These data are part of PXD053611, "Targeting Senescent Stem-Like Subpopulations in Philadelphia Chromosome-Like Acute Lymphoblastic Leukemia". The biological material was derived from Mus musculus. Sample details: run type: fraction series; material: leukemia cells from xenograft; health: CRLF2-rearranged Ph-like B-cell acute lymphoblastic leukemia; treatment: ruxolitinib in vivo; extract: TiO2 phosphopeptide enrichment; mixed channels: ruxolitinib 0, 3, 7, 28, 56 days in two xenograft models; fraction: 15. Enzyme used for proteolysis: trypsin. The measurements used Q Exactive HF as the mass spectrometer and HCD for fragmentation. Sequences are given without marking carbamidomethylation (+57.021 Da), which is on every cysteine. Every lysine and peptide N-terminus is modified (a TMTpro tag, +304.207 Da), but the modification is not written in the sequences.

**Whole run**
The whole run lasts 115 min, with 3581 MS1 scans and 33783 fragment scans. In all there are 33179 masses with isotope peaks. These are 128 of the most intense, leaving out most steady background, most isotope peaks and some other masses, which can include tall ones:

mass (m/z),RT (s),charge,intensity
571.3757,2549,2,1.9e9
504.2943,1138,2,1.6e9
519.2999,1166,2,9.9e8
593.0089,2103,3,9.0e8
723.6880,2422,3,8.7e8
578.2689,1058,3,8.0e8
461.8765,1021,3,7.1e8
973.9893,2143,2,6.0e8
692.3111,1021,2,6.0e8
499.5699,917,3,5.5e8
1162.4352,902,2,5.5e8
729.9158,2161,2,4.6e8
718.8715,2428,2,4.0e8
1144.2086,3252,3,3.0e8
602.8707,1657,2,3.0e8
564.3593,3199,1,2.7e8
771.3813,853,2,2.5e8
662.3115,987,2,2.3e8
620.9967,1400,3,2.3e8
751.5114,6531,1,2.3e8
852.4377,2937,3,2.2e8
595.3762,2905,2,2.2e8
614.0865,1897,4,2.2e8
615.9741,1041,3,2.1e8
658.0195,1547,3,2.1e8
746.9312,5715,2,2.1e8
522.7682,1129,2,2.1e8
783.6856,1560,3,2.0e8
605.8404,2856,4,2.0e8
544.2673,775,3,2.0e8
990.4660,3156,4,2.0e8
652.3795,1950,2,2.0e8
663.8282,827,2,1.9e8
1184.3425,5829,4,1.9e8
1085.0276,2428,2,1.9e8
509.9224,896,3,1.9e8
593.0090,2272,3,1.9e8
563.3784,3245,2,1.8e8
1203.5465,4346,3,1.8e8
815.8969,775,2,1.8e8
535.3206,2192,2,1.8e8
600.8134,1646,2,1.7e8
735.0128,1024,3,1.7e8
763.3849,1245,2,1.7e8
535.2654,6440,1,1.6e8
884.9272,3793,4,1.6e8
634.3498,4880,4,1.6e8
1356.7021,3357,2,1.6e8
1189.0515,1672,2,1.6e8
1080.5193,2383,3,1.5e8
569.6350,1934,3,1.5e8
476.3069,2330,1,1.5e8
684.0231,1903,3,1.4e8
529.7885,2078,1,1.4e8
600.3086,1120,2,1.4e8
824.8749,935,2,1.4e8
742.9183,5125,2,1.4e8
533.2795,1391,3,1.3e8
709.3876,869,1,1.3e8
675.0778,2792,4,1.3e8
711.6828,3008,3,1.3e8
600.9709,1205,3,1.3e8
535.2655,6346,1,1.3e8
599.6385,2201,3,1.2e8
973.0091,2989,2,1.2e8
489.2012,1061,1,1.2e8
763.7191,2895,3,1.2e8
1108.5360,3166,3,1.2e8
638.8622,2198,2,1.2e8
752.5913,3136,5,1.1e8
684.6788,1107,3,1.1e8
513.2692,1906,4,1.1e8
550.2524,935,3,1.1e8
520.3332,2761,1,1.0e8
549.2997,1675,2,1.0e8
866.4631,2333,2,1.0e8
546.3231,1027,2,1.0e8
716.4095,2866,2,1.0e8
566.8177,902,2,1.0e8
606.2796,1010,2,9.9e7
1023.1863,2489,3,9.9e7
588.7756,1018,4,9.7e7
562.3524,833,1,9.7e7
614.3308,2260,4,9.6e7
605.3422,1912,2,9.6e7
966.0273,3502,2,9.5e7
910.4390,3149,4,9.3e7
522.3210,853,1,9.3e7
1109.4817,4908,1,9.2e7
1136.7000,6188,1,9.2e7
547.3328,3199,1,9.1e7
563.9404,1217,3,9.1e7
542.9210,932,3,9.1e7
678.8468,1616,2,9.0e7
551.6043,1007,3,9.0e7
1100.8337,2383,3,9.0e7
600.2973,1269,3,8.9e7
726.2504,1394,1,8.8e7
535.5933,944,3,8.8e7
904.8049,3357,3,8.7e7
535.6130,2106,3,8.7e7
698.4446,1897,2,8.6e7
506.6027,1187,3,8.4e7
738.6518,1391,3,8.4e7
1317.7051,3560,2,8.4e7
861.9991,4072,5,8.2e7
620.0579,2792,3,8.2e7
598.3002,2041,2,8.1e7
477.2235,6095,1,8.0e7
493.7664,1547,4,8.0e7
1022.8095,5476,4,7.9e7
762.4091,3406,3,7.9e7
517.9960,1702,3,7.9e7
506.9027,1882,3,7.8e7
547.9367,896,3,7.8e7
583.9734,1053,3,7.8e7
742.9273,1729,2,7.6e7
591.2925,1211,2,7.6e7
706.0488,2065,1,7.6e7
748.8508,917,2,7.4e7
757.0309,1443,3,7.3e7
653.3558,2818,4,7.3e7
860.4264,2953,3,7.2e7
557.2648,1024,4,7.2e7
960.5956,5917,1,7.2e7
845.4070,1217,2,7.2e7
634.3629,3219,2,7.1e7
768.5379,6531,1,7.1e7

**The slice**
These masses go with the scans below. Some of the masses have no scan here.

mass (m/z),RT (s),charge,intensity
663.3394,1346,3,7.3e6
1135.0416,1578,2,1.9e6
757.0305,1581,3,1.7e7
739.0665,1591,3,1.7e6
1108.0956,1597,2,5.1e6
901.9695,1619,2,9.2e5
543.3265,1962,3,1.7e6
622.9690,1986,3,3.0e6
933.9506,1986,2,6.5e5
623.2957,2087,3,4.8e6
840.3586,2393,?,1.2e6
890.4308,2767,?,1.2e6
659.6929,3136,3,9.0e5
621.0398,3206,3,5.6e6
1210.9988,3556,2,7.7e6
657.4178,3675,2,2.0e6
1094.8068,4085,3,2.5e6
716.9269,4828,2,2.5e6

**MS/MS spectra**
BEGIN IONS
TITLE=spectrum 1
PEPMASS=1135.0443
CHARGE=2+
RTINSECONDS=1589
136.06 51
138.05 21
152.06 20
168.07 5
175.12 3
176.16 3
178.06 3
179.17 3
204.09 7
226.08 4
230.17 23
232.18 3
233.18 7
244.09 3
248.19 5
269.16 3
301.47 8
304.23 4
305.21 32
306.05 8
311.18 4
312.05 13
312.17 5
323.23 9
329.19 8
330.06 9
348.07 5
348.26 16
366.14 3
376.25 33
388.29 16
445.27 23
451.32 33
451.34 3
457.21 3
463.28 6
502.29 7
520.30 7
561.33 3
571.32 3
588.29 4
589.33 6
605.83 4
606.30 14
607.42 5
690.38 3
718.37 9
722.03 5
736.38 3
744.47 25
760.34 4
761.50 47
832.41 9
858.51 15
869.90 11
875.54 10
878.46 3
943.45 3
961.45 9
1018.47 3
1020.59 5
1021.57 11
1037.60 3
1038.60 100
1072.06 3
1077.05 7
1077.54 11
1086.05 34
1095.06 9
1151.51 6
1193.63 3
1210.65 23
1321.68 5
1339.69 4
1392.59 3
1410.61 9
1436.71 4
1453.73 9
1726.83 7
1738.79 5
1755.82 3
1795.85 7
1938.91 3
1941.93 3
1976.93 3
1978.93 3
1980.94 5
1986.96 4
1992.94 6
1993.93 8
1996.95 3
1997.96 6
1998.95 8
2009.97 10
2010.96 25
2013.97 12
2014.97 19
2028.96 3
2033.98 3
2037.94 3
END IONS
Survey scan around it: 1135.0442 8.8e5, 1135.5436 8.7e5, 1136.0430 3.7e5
Best candidate: ASGS(ph)ENEGDYNPGRK, probability 90%; alternatively AS(ph)GSENEGDYNPGRK, probability 10%
Positional isomers that this scan does not fully resolve.
Annotation, taking the likeliest candidate: 451.32 = y1; 607.42 = y2; 761.50 = y4; 875.54 = y5; 1038.60 = y6; 1210.65 = y8; 605.83 = y8^2; 1339.69 = y9; 1453.73 = y10; 376.25 = b1; 463.28 = b2; 520.30 = b3; 744.47 = y4-17; 858.51 = y5-17; 1021.57 = y6-17; 1193.63 = y8-17; 1321.68 = y9-18; 1436.71 = y10-17; 1795.85 = y14-98; 445.27 = b2-18; 502.29 = b3-18; 589.33 = b4-98; 718.37 = b5-98; 832.41 = b6-98; 961.45 = b7-98; 1018.47 = b8-98; 1410.61 = b11-98; 348.26 = a1; 1086.05 = parent-98^2; 226.08 = int EN-18; 244.09 = int EN; 311.18 = int PGR; 305.21 = intact tag

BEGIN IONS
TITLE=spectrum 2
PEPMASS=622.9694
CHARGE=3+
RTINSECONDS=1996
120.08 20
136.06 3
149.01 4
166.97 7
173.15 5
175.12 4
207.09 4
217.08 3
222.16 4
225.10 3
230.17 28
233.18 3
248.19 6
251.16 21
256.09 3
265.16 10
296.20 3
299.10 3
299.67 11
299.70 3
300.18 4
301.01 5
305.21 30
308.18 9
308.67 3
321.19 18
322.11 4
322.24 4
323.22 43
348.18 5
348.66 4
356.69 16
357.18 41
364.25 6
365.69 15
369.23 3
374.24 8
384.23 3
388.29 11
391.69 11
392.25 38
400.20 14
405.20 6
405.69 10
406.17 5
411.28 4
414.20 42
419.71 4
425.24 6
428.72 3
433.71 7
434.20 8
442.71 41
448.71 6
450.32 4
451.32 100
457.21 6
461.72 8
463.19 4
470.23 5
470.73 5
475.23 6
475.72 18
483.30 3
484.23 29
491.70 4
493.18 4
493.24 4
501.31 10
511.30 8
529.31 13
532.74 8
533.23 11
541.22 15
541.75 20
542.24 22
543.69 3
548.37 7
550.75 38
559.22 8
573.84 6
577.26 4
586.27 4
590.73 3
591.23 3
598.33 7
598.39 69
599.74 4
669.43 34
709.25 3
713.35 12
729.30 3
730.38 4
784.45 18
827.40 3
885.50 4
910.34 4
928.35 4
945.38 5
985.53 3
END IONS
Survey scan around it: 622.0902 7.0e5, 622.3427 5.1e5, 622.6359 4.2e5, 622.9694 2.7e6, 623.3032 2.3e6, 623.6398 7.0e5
Best candidate: SHS(ph)DNGTDAFK, probability 99%
Annotation: 451.32 = y1; 598.39 = y2; 299.70 = y2^2; 669.43 = y3; 784.45 = y4; 885.50 = y5; 392.25 = b1; 529.31 = b2; 265.16 = b2^2; 348.66 = b3^2; 406.17 = b4^2; 463.19 = b5^2; 491.70 = b6^2; 599.74 = b8^2; 511.30 = b2-18; 598.33 = b3-98; 299.67 = b3-98^2; 713.35 = b4-98; 357.18 = b4-98^2; 827.40 = b5-98; 414.20 = b5-98^2; 442.71 = b6-98^2; 493.24 = b7-98^2; 550.75 = b8-98^2; 590.73 = b8-18^2; 591.23 = b8-17^2; 586.27 = b9-98^2; 364.25 = a1; 501.31 = a2; 217.08 = int TD; 120.08 = immonium F; 305.21 = intact tag

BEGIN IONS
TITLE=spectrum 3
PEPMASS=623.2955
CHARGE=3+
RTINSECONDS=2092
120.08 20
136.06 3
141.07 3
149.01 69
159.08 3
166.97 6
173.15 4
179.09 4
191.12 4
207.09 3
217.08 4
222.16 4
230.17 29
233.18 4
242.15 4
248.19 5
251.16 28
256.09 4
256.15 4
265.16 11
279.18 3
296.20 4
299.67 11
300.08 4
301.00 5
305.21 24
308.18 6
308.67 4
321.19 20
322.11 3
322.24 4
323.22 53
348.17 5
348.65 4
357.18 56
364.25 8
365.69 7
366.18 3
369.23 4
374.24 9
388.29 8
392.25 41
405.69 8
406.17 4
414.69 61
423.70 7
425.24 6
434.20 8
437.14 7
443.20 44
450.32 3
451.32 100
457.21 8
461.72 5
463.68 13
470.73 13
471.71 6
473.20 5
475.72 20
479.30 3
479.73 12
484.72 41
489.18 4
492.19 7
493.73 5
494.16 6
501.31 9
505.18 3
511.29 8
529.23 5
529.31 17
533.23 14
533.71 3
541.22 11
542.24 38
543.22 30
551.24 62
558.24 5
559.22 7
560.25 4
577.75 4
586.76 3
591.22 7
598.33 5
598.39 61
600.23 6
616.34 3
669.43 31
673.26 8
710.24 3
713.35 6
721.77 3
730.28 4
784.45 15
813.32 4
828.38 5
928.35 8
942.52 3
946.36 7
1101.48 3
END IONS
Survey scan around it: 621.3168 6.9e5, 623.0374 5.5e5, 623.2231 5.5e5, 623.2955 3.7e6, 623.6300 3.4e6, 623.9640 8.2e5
Relative to scan 2, the neutral mass is about 0.98 Da heavier. The peaks in common include that scan's b1, b2, b2^2, y1, y2, y3 and y4. Shifted by that mass, divided by the ion's charge: scan 2's b8^2 to 600.23.
Best candidate: SHSDN(deam)GT(ph)DAFK, probability 70%
Annotation: 451.32 = y1; 598.39 = y2; 669.43 = y3; 784.45 = y4; 392.25 = b1; 529.31 = b2; 265.16 = b2^2; 616.34 = b3; 308.67 = b3^2; 366.18 = b4^2; 423.70 = b5^2; 600.23 = b8^2; 511.29 = b2-18; 256.15 = b2-18^2; 598.33 = b3-18; 299.67 = b3-18^2; 713.35 = b4-18; 357.18 = b4-18^2; 828.38 = b5-18; 414.69 = b5-18^2; 443.20 = b6-18^2; 493.73 = b7-98^2; 533.71 = b7-18^2; 1101.48 = b8-98; 551.24 = b8-98^2; 591.22 = b8-18^2; 586.76 = b9-98^2; 364.25 = a1; 501.31 = a2; 120.08 = immonium F; 305.21 = intact tag

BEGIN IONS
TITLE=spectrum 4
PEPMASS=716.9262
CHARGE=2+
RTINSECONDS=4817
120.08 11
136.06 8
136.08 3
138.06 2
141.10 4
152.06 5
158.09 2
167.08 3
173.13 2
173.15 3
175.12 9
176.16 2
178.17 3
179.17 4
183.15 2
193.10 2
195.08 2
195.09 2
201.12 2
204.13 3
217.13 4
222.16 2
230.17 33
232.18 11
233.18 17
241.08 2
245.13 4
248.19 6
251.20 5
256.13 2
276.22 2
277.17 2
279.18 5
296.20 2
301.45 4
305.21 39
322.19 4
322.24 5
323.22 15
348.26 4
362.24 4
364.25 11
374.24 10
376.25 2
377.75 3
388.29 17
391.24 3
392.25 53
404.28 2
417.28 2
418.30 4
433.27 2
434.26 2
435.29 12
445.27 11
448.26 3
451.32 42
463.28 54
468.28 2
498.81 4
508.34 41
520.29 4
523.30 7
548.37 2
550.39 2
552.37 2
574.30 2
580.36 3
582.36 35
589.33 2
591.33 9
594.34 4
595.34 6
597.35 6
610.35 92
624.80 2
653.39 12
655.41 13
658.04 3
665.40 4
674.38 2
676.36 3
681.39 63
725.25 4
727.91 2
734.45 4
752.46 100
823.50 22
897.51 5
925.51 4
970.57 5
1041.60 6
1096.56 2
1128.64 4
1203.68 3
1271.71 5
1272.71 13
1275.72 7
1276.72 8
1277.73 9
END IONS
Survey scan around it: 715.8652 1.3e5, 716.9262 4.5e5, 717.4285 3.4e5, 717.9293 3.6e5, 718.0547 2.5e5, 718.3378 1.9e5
Best candidate: SAFAPFGK, probability 99%
Annotation: 451.32 = y1; 508.34 = y2; 655.41 = y3; 752.46 = y4; 823.50 = y5; 970.57 = y6; 1041.60 = y7; 392.25 = b1; 463.28 = b2; 610.35 = b3; 681.39 = b4; 925.51 = b6; 734.45 = y4-18; 445.27 = b2-18; 364.25 = a1; 435.29 = a2; 582.36 = a3; 653.39 = a4; 897.51 = a6; 217.13 = int PF-28; 245.13 = int PF; 120.08 = immonium F; 305.21 = intact tag

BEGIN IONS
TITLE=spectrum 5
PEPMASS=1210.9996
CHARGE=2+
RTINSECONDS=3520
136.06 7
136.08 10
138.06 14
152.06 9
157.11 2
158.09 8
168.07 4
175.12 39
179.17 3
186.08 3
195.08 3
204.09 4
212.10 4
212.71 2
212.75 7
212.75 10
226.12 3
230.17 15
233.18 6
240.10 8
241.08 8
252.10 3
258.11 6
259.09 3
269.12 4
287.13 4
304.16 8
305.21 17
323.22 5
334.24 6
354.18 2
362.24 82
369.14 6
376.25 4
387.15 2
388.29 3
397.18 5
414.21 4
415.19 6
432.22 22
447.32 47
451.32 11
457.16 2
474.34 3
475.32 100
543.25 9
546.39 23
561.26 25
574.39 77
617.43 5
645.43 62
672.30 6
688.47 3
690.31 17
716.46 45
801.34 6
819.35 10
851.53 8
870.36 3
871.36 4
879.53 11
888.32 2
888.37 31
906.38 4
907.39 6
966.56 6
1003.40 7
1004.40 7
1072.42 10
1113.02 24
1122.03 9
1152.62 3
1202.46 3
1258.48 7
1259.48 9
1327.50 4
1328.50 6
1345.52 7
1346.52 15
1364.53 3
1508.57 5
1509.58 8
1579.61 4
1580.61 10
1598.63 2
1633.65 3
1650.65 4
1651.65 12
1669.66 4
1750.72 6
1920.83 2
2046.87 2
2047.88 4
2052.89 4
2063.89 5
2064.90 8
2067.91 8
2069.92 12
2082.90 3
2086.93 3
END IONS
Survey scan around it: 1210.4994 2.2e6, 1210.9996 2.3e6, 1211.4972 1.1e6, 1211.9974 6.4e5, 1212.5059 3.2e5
Best candidate: unknown

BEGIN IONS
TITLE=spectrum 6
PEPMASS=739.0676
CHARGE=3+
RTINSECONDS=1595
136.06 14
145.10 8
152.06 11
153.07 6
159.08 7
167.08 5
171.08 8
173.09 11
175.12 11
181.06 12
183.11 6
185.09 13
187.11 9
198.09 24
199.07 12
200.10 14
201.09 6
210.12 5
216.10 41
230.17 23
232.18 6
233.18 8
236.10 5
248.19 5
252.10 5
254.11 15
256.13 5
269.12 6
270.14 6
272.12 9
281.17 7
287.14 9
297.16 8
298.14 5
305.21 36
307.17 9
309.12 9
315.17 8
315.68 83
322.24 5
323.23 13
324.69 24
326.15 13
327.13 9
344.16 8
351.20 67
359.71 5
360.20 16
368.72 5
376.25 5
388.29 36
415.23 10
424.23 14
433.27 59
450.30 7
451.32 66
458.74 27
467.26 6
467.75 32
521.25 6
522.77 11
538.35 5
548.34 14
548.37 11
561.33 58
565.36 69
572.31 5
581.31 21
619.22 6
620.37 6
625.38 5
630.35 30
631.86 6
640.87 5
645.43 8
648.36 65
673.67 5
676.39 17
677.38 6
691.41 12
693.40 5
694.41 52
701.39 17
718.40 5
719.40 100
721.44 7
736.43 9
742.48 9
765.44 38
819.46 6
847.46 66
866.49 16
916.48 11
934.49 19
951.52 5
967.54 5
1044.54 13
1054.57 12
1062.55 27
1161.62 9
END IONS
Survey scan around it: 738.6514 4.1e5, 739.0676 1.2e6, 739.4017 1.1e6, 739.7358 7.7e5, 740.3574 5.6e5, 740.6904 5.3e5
Best candidate: QQSAQSQVSTTAENK, probability 99%
Annotation: 451.32 = y1; 565.36 = y2; 694.41 = y3; 765.44 = y4; 866.49 = y5; 967.54 = y6; 1054.57 = y7; 433.27 = b1; 561.33 = b2; 648.36 = b3; 719.40 = b4; 847.46 = b5; 934.49 = b6; 1062.55 = b7; 1161.62 = b8; 548.34 = y2-17; 676.39 = y3-18; 677.38 = y3-17; 630.35 = b3-18; 701.39 = b4-18; 916.48 = b6-18; 1044.54 = b7-18; 620.37 = a3; 691.41 = a4; 819.46 = a5; 145.10 = int TA-28; 159.08 = int SA; 173.09 = int TA; 187.11 = int VS; 198.09 = int QS-18; 200.10 = int AQ; 201.09 = int AE; 216.10 = int QS; 269.12 = int QSA-18; 287.14 = int QSA; 297.16 = int SQV-18; 315.17 = int SQV; 326.15 = int QSQ-18; 344.16 = int QSQ; 305.21 = intact tag

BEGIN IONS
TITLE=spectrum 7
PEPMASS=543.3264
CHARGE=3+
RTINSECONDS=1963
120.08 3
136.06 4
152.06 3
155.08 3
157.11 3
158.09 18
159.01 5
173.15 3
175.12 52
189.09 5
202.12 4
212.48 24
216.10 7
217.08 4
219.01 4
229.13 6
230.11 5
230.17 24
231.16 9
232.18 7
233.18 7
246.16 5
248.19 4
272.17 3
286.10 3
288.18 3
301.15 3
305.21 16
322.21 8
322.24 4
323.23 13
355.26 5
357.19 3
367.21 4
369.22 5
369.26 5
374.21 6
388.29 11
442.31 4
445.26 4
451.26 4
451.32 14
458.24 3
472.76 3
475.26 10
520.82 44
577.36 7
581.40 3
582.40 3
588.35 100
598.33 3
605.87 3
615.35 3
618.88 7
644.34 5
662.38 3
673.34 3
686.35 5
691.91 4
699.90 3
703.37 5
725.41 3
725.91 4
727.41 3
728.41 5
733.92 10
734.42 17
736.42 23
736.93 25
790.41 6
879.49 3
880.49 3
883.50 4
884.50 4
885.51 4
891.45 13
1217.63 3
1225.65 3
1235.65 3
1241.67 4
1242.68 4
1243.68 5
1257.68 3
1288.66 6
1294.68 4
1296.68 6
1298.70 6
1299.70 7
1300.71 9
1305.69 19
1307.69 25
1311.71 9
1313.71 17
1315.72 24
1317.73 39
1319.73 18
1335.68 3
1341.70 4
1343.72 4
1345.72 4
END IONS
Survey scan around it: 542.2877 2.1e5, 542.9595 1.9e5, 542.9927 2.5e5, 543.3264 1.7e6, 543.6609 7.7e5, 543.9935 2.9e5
Best candidate: KTSDITQAR, probability 99%
Annotation: 175.12 = y1; 246.16 = y2; 374.21 = y3; 475.26 = y4; 588.35 = y5; 703.37 = y6; 790.41 = y7; 891.45 = y8; 369.26 = b1^2; 520.82 = b4^2; 577.36 = b5^2; 691.91 = b7^2; 157.11 = y1-18; 158.09 = y1-17; 229.13 = y2-17; 357.19 = y3-17; 458.24 = y4-17; 686.35 = y6-17; 618.88 = b6-18^2; 301.15 = int TQA; 305.21 = intact tag

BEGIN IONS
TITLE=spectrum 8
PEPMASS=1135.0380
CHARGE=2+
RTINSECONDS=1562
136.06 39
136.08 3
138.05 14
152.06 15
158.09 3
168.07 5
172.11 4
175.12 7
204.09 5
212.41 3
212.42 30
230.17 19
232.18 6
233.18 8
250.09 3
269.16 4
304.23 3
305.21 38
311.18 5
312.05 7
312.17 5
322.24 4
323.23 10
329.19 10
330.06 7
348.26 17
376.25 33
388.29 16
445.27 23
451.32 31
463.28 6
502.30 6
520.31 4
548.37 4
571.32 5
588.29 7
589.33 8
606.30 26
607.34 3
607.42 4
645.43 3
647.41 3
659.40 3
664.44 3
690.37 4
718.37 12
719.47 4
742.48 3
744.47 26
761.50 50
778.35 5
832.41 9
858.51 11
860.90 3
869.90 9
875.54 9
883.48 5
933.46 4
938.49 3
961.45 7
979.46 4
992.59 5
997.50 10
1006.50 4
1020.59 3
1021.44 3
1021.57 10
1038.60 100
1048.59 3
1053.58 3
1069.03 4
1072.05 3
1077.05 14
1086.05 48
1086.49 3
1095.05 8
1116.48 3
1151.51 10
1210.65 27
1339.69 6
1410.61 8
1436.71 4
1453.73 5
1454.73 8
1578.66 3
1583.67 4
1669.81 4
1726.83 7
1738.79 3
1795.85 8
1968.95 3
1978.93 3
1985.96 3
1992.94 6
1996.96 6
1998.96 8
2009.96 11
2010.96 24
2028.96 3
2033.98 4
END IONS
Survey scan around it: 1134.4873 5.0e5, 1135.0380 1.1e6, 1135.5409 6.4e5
The same precursor as scan 1 and at about the same time. Shared peaks include that scan's y1, y2, y4, y5, y6, y8, y9 and y10.
Best candidate: ASGS(ph)ENEGDYNPGRK, probability 55%; alternatively AS(ph)GSENEGDYNPGRK, probability 45%
Positional isomers that this scan does not fully resolve.
Annotation, taking the likeliest candidate: 451.32 = y1; 607.42 = y2; 664.44 = y3; 761.50 = y4; 875.54 = y5; 1038.60 = y6; 1210.65 = y8; 1339.69 = y9; 1453.73 = y10; 376.25 = b1; 463.28 = b2; 520.31 = b3; 647.41 = y3-17; 744.47 = y4-17; 858.51 = y5-17; 1021.57 = y6-17; 1436.71 = y10-17; 1795.85 = y14-98; 445.27 = b2-18; 502.30 = b3-18; 589.33 = b4-98; 718.37 = b5-98; 832.41 = b6-98; 961.45 = b7-98; 1410.61 = b11-98; 860.90 = b14-98^2; 348.26 = a1; 1086.05 = parent-98^2; 311.18 = int PGR; 136.08 = immonium Y; 305.21 = intact tag; 1454.73 = y10 13C

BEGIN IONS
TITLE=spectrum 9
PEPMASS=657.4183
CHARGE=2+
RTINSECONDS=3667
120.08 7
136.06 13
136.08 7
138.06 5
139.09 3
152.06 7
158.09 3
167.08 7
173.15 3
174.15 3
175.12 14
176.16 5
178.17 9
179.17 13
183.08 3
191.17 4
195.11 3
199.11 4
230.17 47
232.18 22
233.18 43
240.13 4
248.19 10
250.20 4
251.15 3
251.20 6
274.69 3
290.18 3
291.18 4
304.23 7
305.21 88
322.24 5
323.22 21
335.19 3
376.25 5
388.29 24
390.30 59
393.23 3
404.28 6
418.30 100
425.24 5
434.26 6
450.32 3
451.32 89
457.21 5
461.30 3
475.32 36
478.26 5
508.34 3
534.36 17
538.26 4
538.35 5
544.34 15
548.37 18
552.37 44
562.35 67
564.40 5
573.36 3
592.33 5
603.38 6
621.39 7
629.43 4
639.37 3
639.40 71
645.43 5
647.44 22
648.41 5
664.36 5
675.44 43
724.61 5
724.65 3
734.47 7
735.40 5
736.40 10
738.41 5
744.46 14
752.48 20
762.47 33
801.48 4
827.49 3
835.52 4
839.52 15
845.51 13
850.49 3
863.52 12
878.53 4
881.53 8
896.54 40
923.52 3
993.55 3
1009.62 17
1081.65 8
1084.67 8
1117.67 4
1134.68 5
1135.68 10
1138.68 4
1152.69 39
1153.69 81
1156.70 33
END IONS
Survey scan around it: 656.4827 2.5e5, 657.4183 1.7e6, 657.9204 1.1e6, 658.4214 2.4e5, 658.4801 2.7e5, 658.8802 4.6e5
Best candidate: LGSLSTK, probability 99%
Annotation: 451.32 = y1; 552.37 = y2; 639.40 = y3; 752.48 = y4; 839.52 = y5; 896.54 = y6; 418.30 = b1; 475.32 = b2; 562.35 = b3; 675.44 = b4; 762.47 = b5; 863.52 = b6; 621.39 = y3-18; 734.47 = y4-18; 878.53 = y6-18; 544.34 = b3-18; 744.46 = b5-18; 845.51 = b6-18; 390.30 = a1; 534.36 = a3; 647.44 = a4; 835.52 = a6; 648.41 = parent-18^2; 305.21 = intact tag

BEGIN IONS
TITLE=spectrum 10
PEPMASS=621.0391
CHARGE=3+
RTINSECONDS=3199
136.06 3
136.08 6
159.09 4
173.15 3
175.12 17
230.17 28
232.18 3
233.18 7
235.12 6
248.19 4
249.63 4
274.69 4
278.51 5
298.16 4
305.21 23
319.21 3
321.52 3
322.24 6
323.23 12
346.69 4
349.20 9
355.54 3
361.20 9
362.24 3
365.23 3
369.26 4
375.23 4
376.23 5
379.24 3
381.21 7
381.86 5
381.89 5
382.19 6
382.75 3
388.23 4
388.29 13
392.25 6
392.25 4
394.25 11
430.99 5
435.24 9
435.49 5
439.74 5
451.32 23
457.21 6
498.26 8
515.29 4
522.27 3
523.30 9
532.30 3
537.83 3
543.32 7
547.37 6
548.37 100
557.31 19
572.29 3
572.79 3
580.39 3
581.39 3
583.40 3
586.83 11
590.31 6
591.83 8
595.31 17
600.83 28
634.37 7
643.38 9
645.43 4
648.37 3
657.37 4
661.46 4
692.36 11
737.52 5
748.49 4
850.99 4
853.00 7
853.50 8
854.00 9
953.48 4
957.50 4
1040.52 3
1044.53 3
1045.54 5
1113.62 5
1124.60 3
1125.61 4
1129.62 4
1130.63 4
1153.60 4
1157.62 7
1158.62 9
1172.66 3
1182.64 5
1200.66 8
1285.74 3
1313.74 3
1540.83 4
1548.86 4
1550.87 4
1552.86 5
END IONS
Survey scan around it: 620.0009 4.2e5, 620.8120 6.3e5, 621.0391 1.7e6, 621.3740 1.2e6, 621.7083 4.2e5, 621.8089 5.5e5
Best candidate: KCSESIPK, probability 95%
Annotation: 451.32 = y1; 548.37 = y2; 274.69 = y2^2; 661.46 = y3; 748.49 = y4; 1124.60 = y7; 737.52 = b1; 369.26 = b1^2; 1113.62 = b4; 557.31 = b4^2; 1200.66 = b5; 600.83 = b5^2; 1313.74 = b6; 657.37 = b6^2; 1182.64 = b5-18; 591.83 = b5-18^2; 648.37 = b6-18^2; 1172.66 = a5; 1285.74 = a6; 305.21 = intact tag; 1125.61 = y7 13C

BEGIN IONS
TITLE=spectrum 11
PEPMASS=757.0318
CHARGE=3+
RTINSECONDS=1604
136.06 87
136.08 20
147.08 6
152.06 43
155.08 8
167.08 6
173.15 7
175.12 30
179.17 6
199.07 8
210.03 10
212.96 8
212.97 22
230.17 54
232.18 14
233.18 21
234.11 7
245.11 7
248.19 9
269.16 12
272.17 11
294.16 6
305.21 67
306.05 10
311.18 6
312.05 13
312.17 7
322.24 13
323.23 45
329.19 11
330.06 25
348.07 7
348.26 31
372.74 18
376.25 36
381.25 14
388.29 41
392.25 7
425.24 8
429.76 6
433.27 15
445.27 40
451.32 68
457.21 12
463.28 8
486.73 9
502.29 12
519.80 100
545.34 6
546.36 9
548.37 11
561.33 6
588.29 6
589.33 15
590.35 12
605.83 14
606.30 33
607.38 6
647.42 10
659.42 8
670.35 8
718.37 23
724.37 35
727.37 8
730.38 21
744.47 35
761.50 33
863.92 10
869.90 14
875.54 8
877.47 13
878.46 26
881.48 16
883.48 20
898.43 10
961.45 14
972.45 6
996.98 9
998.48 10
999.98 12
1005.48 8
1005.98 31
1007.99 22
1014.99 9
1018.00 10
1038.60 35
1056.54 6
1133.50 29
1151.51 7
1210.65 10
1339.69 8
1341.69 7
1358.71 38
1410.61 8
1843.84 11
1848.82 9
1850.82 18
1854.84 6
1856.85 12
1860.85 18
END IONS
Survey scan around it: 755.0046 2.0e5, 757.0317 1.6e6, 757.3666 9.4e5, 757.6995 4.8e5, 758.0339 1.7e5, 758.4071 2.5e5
The same neutral mass as scan 1, at another charge and at about the same time. Recurring here: scan 1's b2, y1, y4, y5, y6, y8, y8^2 and y9.
Best candidate: ASGS(ph)ENEGDYNPGRK, probability 65%; alternatively AS(ph)GSENEGDYNPGRK, probability 35%
Positional isomers that this scan does not fully resolve.
Annotation, taking the likeliest candidate: 451.32 = y1; 761.50 = y4; 381.25 = y4^2; 875.54 = y5; 1038.60 = y6; 519.80 = y6^2; 1210.65 = y8; 605.83 = y8^2; 1339.69 = y9; 670.35 = y9^2; 727.37 = y10^2; 376.25 = b1; 463.28 = b2; 647.42 = y3-17; 744.47 = y4-17; 372.74 = y4-17^2; 429.76 = y5-17^2; 898.43 = y14-98^2; 445.27 = b2-18; 502.29 = b3-18; 589.33 = b4-98; 718.37 = b5-98; 961.45 = b7-98; 1133.50 = b9-98; 1410.61 = b11-98; 348.26 = a1; 724.37 = parent-98^3; 311.18 = int PGR; 136.08 = immonium Y; 305.21 = intact tag

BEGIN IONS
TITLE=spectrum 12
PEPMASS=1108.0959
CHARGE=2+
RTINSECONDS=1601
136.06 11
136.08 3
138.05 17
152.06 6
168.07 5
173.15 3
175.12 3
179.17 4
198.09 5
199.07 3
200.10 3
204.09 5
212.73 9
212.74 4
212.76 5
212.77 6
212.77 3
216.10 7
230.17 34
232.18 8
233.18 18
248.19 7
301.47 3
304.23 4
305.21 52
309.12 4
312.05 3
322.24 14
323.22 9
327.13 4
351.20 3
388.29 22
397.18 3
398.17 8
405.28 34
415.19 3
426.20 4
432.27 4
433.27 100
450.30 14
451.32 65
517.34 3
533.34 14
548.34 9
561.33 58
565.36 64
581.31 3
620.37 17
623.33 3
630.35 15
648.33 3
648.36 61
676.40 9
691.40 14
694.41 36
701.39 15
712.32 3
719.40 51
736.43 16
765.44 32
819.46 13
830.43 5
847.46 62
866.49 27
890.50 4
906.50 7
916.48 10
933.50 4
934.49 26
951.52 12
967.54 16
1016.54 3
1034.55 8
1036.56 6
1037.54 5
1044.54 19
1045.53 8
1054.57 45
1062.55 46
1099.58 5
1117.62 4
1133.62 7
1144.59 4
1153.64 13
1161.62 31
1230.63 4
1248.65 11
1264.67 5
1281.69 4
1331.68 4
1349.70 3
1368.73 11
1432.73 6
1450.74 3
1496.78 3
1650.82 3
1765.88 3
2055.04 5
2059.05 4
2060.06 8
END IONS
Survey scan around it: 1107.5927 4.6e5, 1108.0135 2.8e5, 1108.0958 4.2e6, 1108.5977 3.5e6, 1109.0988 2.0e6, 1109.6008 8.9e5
The same neutral mass as scan 6, at another charge and at about the same time. The peaks in common include scan 6's b8, y1, y2, y3, y4, y5, y6 and y7.
Best candidate: QQSAQSQVSTTAENK, probability 99%
Annotation: 451.32 = y1; 565.36 = y2; 694.41 = y3; 765.44 = y4; 866.49 = y5; 967.54 = y6; 1054.57 = y7; 1153.64 = y8; 1281.69 = y9; 1368.73 = y10; 1496.78 = y11; 433.27 = b1; 561.33 = b2; 648.36 = b3; 719.40 = b4; 847.46 = b5; 934.49 = b6; 1062.55 = b7; 1161.62 = b8; 1248.65 = b9; 1349.70 = b10; 1450.74 = b11; 1650.82 = b13; 548.34 = y2-17; 676.40 = y3-18; 1036.56 = y7-18; 1037.54 = y7-17; 1264.67 = y9-17; 1765.88 = y14-17; 630.35 = b3-18; 701.39 = b4-18; 830.43 = b5-17; 916.48 = b6-18; 1044.54 = b7-18; 1045.53 = b7-17; 1144.59 = b8-17; 1230.63 = b9-18; 1331.68 = b10-18; 1432.73 = b11-18; 405.28 = a1; 533.34 = a2; 620.37 = a3; 691.40 = a4; 819.46 = a5; 906.50 = a6; 1034.55 = a7; 1133.62 = a8; 1099.58 = parent-17^2; 198.09 = int QS-18; 200.10 = int AQ; 216.10 = int QS; 415.19 = int QSAQ; 305.21 = intact tag

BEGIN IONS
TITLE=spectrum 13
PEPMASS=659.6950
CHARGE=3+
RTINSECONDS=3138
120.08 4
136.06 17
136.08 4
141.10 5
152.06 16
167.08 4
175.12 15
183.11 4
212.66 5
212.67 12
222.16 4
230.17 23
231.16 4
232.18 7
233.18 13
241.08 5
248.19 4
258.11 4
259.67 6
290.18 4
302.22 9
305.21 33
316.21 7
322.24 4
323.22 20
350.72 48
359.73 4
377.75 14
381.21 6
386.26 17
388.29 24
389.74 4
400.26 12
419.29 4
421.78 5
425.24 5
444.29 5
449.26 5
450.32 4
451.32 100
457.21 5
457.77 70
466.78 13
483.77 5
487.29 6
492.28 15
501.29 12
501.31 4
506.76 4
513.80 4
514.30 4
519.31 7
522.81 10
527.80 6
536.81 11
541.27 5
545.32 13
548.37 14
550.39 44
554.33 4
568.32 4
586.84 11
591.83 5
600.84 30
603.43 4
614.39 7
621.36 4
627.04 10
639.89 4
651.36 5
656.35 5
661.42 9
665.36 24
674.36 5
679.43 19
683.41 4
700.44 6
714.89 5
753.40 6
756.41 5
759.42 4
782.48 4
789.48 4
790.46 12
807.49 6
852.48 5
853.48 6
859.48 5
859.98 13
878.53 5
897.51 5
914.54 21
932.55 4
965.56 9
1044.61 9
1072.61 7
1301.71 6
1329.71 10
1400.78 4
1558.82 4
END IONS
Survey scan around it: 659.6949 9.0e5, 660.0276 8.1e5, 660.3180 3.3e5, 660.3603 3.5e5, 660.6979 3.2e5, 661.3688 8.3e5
Best candidate: RGLS(ph)VDSAQEVK, probability 99%
Annotation: 451.32 = y1; 550.39 = y2; 679.43 = y3; 807.49 = y4; 878.53 = y5; 965.56 = y6; 231.16 = b1^2; 259.67 = b2^2; 316.21 = b3^2; 506.76 = b6^2; 661.42 = y3-18; 789.48 = y4-18; 790.46 = y4-17; 501.31 = b2-17; 614.39 = b3-17; 700.44 = b4-98; 350.72 = b4-98^2; 400.26 = b5-98^2; 914.54 = b6-98; 457.77 = b6-98^2; 501.29 = b7-98^2; 541.27 = b7-18^2; 1072.61 = b8-98; 536.81 = b8-98^2; 600.84 = b9-98^2; 1329.71 = b10-98; 665.36 = b10-98^2; 714.89 = b11-98^2; 603.43 = a3; 627.04 = parent-98^3; 258.11 = int QE; 305.21 = intact tag

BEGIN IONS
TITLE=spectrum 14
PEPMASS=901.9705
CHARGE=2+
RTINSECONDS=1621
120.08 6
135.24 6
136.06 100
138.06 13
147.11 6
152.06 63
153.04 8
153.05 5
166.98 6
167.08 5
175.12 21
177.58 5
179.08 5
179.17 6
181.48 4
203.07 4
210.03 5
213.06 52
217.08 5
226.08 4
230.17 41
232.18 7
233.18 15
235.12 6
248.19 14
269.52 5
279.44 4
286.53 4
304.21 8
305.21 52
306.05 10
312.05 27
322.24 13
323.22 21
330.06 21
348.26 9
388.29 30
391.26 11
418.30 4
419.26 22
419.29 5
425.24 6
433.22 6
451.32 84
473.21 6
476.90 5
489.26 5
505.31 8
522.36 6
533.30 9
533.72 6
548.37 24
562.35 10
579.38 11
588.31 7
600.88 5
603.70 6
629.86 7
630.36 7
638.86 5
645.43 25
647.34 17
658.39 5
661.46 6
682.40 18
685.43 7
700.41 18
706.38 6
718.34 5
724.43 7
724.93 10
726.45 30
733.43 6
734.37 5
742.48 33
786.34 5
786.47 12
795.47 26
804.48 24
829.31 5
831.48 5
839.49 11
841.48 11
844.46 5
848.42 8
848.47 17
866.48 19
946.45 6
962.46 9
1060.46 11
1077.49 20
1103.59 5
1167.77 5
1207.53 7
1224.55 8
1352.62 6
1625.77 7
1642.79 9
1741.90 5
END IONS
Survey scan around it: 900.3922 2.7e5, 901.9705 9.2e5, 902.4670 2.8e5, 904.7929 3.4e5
Best candidate: NNNSNNDFQK, probability 99%
Annotation: 451.32 = y1; 579.38 = y2; 726.45 = y3; 841.48 = y4; 419.26 = b1; 533.30 = b2; 647.34 = b3; 734.37 = b4; 848.42 = b5; 962.46 = b6; 1077.49 = b7; 1224.55 = b8; 1352.62 = b9; 562.35 = y2-17; 1060.46 = b7-17; 1207.53 = b8-17; 391.26 = a1; 505.31 = a2; 706.38 = a4; 120.08 = immonium F; 305.21 = intact tag

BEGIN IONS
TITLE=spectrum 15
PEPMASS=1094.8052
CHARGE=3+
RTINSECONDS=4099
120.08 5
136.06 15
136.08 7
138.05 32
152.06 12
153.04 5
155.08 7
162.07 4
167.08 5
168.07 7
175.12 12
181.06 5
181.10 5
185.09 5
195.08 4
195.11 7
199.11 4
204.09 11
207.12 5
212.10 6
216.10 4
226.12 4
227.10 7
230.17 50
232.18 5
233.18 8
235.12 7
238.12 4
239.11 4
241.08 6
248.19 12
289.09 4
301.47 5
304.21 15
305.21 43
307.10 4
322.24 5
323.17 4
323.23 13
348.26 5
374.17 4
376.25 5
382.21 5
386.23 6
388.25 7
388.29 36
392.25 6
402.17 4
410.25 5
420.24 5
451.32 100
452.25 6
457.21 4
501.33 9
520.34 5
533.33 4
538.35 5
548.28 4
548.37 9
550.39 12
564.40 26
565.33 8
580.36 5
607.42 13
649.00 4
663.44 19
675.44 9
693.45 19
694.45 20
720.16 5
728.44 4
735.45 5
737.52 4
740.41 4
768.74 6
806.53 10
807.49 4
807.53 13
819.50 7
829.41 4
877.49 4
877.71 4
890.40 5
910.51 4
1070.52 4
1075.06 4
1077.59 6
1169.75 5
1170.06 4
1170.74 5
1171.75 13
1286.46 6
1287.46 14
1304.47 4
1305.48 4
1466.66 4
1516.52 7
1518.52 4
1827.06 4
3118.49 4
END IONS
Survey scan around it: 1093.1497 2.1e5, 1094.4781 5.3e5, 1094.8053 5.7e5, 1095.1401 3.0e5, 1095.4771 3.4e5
Best candidate: unknown

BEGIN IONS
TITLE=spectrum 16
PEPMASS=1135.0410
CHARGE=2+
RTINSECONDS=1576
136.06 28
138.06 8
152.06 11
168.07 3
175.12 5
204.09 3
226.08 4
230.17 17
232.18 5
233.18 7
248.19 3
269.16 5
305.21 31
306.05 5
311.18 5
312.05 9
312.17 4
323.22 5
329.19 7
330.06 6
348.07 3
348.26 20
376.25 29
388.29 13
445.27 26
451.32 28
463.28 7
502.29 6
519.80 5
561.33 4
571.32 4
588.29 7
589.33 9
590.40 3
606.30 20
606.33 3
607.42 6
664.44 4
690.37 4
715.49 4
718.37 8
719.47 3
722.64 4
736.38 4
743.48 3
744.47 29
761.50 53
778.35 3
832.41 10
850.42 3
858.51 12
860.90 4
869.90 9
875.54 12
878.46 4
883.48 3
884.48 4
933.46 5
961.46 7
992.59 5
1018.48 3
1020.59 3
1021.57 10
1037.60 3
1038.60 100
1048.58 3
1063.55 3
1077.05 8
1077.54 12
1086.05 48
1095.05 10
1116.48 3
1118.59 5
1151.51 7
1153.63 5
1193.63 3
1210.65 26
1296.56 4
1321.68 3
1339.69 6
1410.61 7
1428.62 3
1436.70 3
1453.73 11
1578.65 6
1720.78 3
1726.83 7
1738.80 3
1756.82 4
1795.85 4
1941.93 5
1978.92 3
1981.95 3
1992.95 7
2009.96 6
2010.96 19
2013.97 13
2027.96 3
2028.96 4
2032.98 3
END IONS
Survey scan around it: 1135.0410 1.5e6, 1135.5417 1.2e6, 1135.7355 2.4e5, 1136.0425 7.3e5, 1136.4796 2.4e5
Same precursor as scan 1 and at about the same time. A modification may sit on another residue here, which would move the fragments between the two sites. The peaks in common include scan 1's y1, y2, y4, y5, y6, y8, y9 and y10.
Best candidate: AS(ph)GSENEGDYNPGRK, probability 75%; alternatively ASGS(ph)ENEGDYNPGRK, probability 20%
Positional isomers that this scan does not fully resolve.
Annotation, taking the likeliest candidate: 451.32 = y1; 607.42 = y2; 664.44 = y3; 761.50 = y4; 875.54 = y5; 1038.60 = y6; 1153.63 = y7; 1210.65 = y8; 1339.69 = y9; 1453.73 = y10; 1726.83 = y13; 376.25 = b1; 590.40 = y2-17; 743.48 = y4-18; 744.47 = y4-17; 858.51 = y5-17; 1021.57 = y6-17; 1193.63 = y8-17; 1321.68 = y9-18; 1436.70 = y10-17; 1795.85 = y14-98; 445.27 = b2-98; 502.29 = b3-98; 589.33 = b4-98; 718.37 = b5-98; 832.41 = b6-98; 961.46 = b7-98; 1018.48 = b8-98; 1296.56 = b10-98; 1410.61 = b11-98; 1720.78 = b14-98; 860.90 = b14-98^2; 348.26 = a1; 1086.05 = parent-98^2; 311.18 = int PGR; 305.21 = intact tag

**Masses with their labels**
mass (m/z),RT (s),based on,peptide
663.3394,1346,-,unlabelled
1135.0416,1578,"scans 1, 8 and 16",ASGS(ph)ENEGDYNPGRK (site uncertain)
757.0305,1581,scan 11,ASGS(ph)ENEGDYNPGRK (site uncertain)
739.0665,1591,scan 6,QQSAQSQVSTTAENK
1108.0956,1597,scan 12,QQSAQSQVSTTAENK
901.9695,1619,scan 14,NNNSNNDFQK
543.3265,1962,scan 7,KTSDITQAR
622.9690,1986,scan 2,SHS(ph)DNGTDAFK
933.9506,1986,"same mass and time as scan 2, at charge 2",SHS(ph)DNGTDAFK
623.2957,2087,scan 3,SHSDN(deam)GT(ph)DAFK (uncertain)
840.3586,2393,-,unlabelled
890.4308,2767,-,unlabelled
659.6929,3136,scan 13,RGLS(ph)VDSAQEVK
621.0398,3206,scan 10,KCSESIPK
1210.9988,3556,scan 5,unlabelled
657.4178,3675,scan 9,LGSLSTK
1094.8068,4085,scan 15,unlabelled
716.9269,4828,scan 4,SAFAPFGK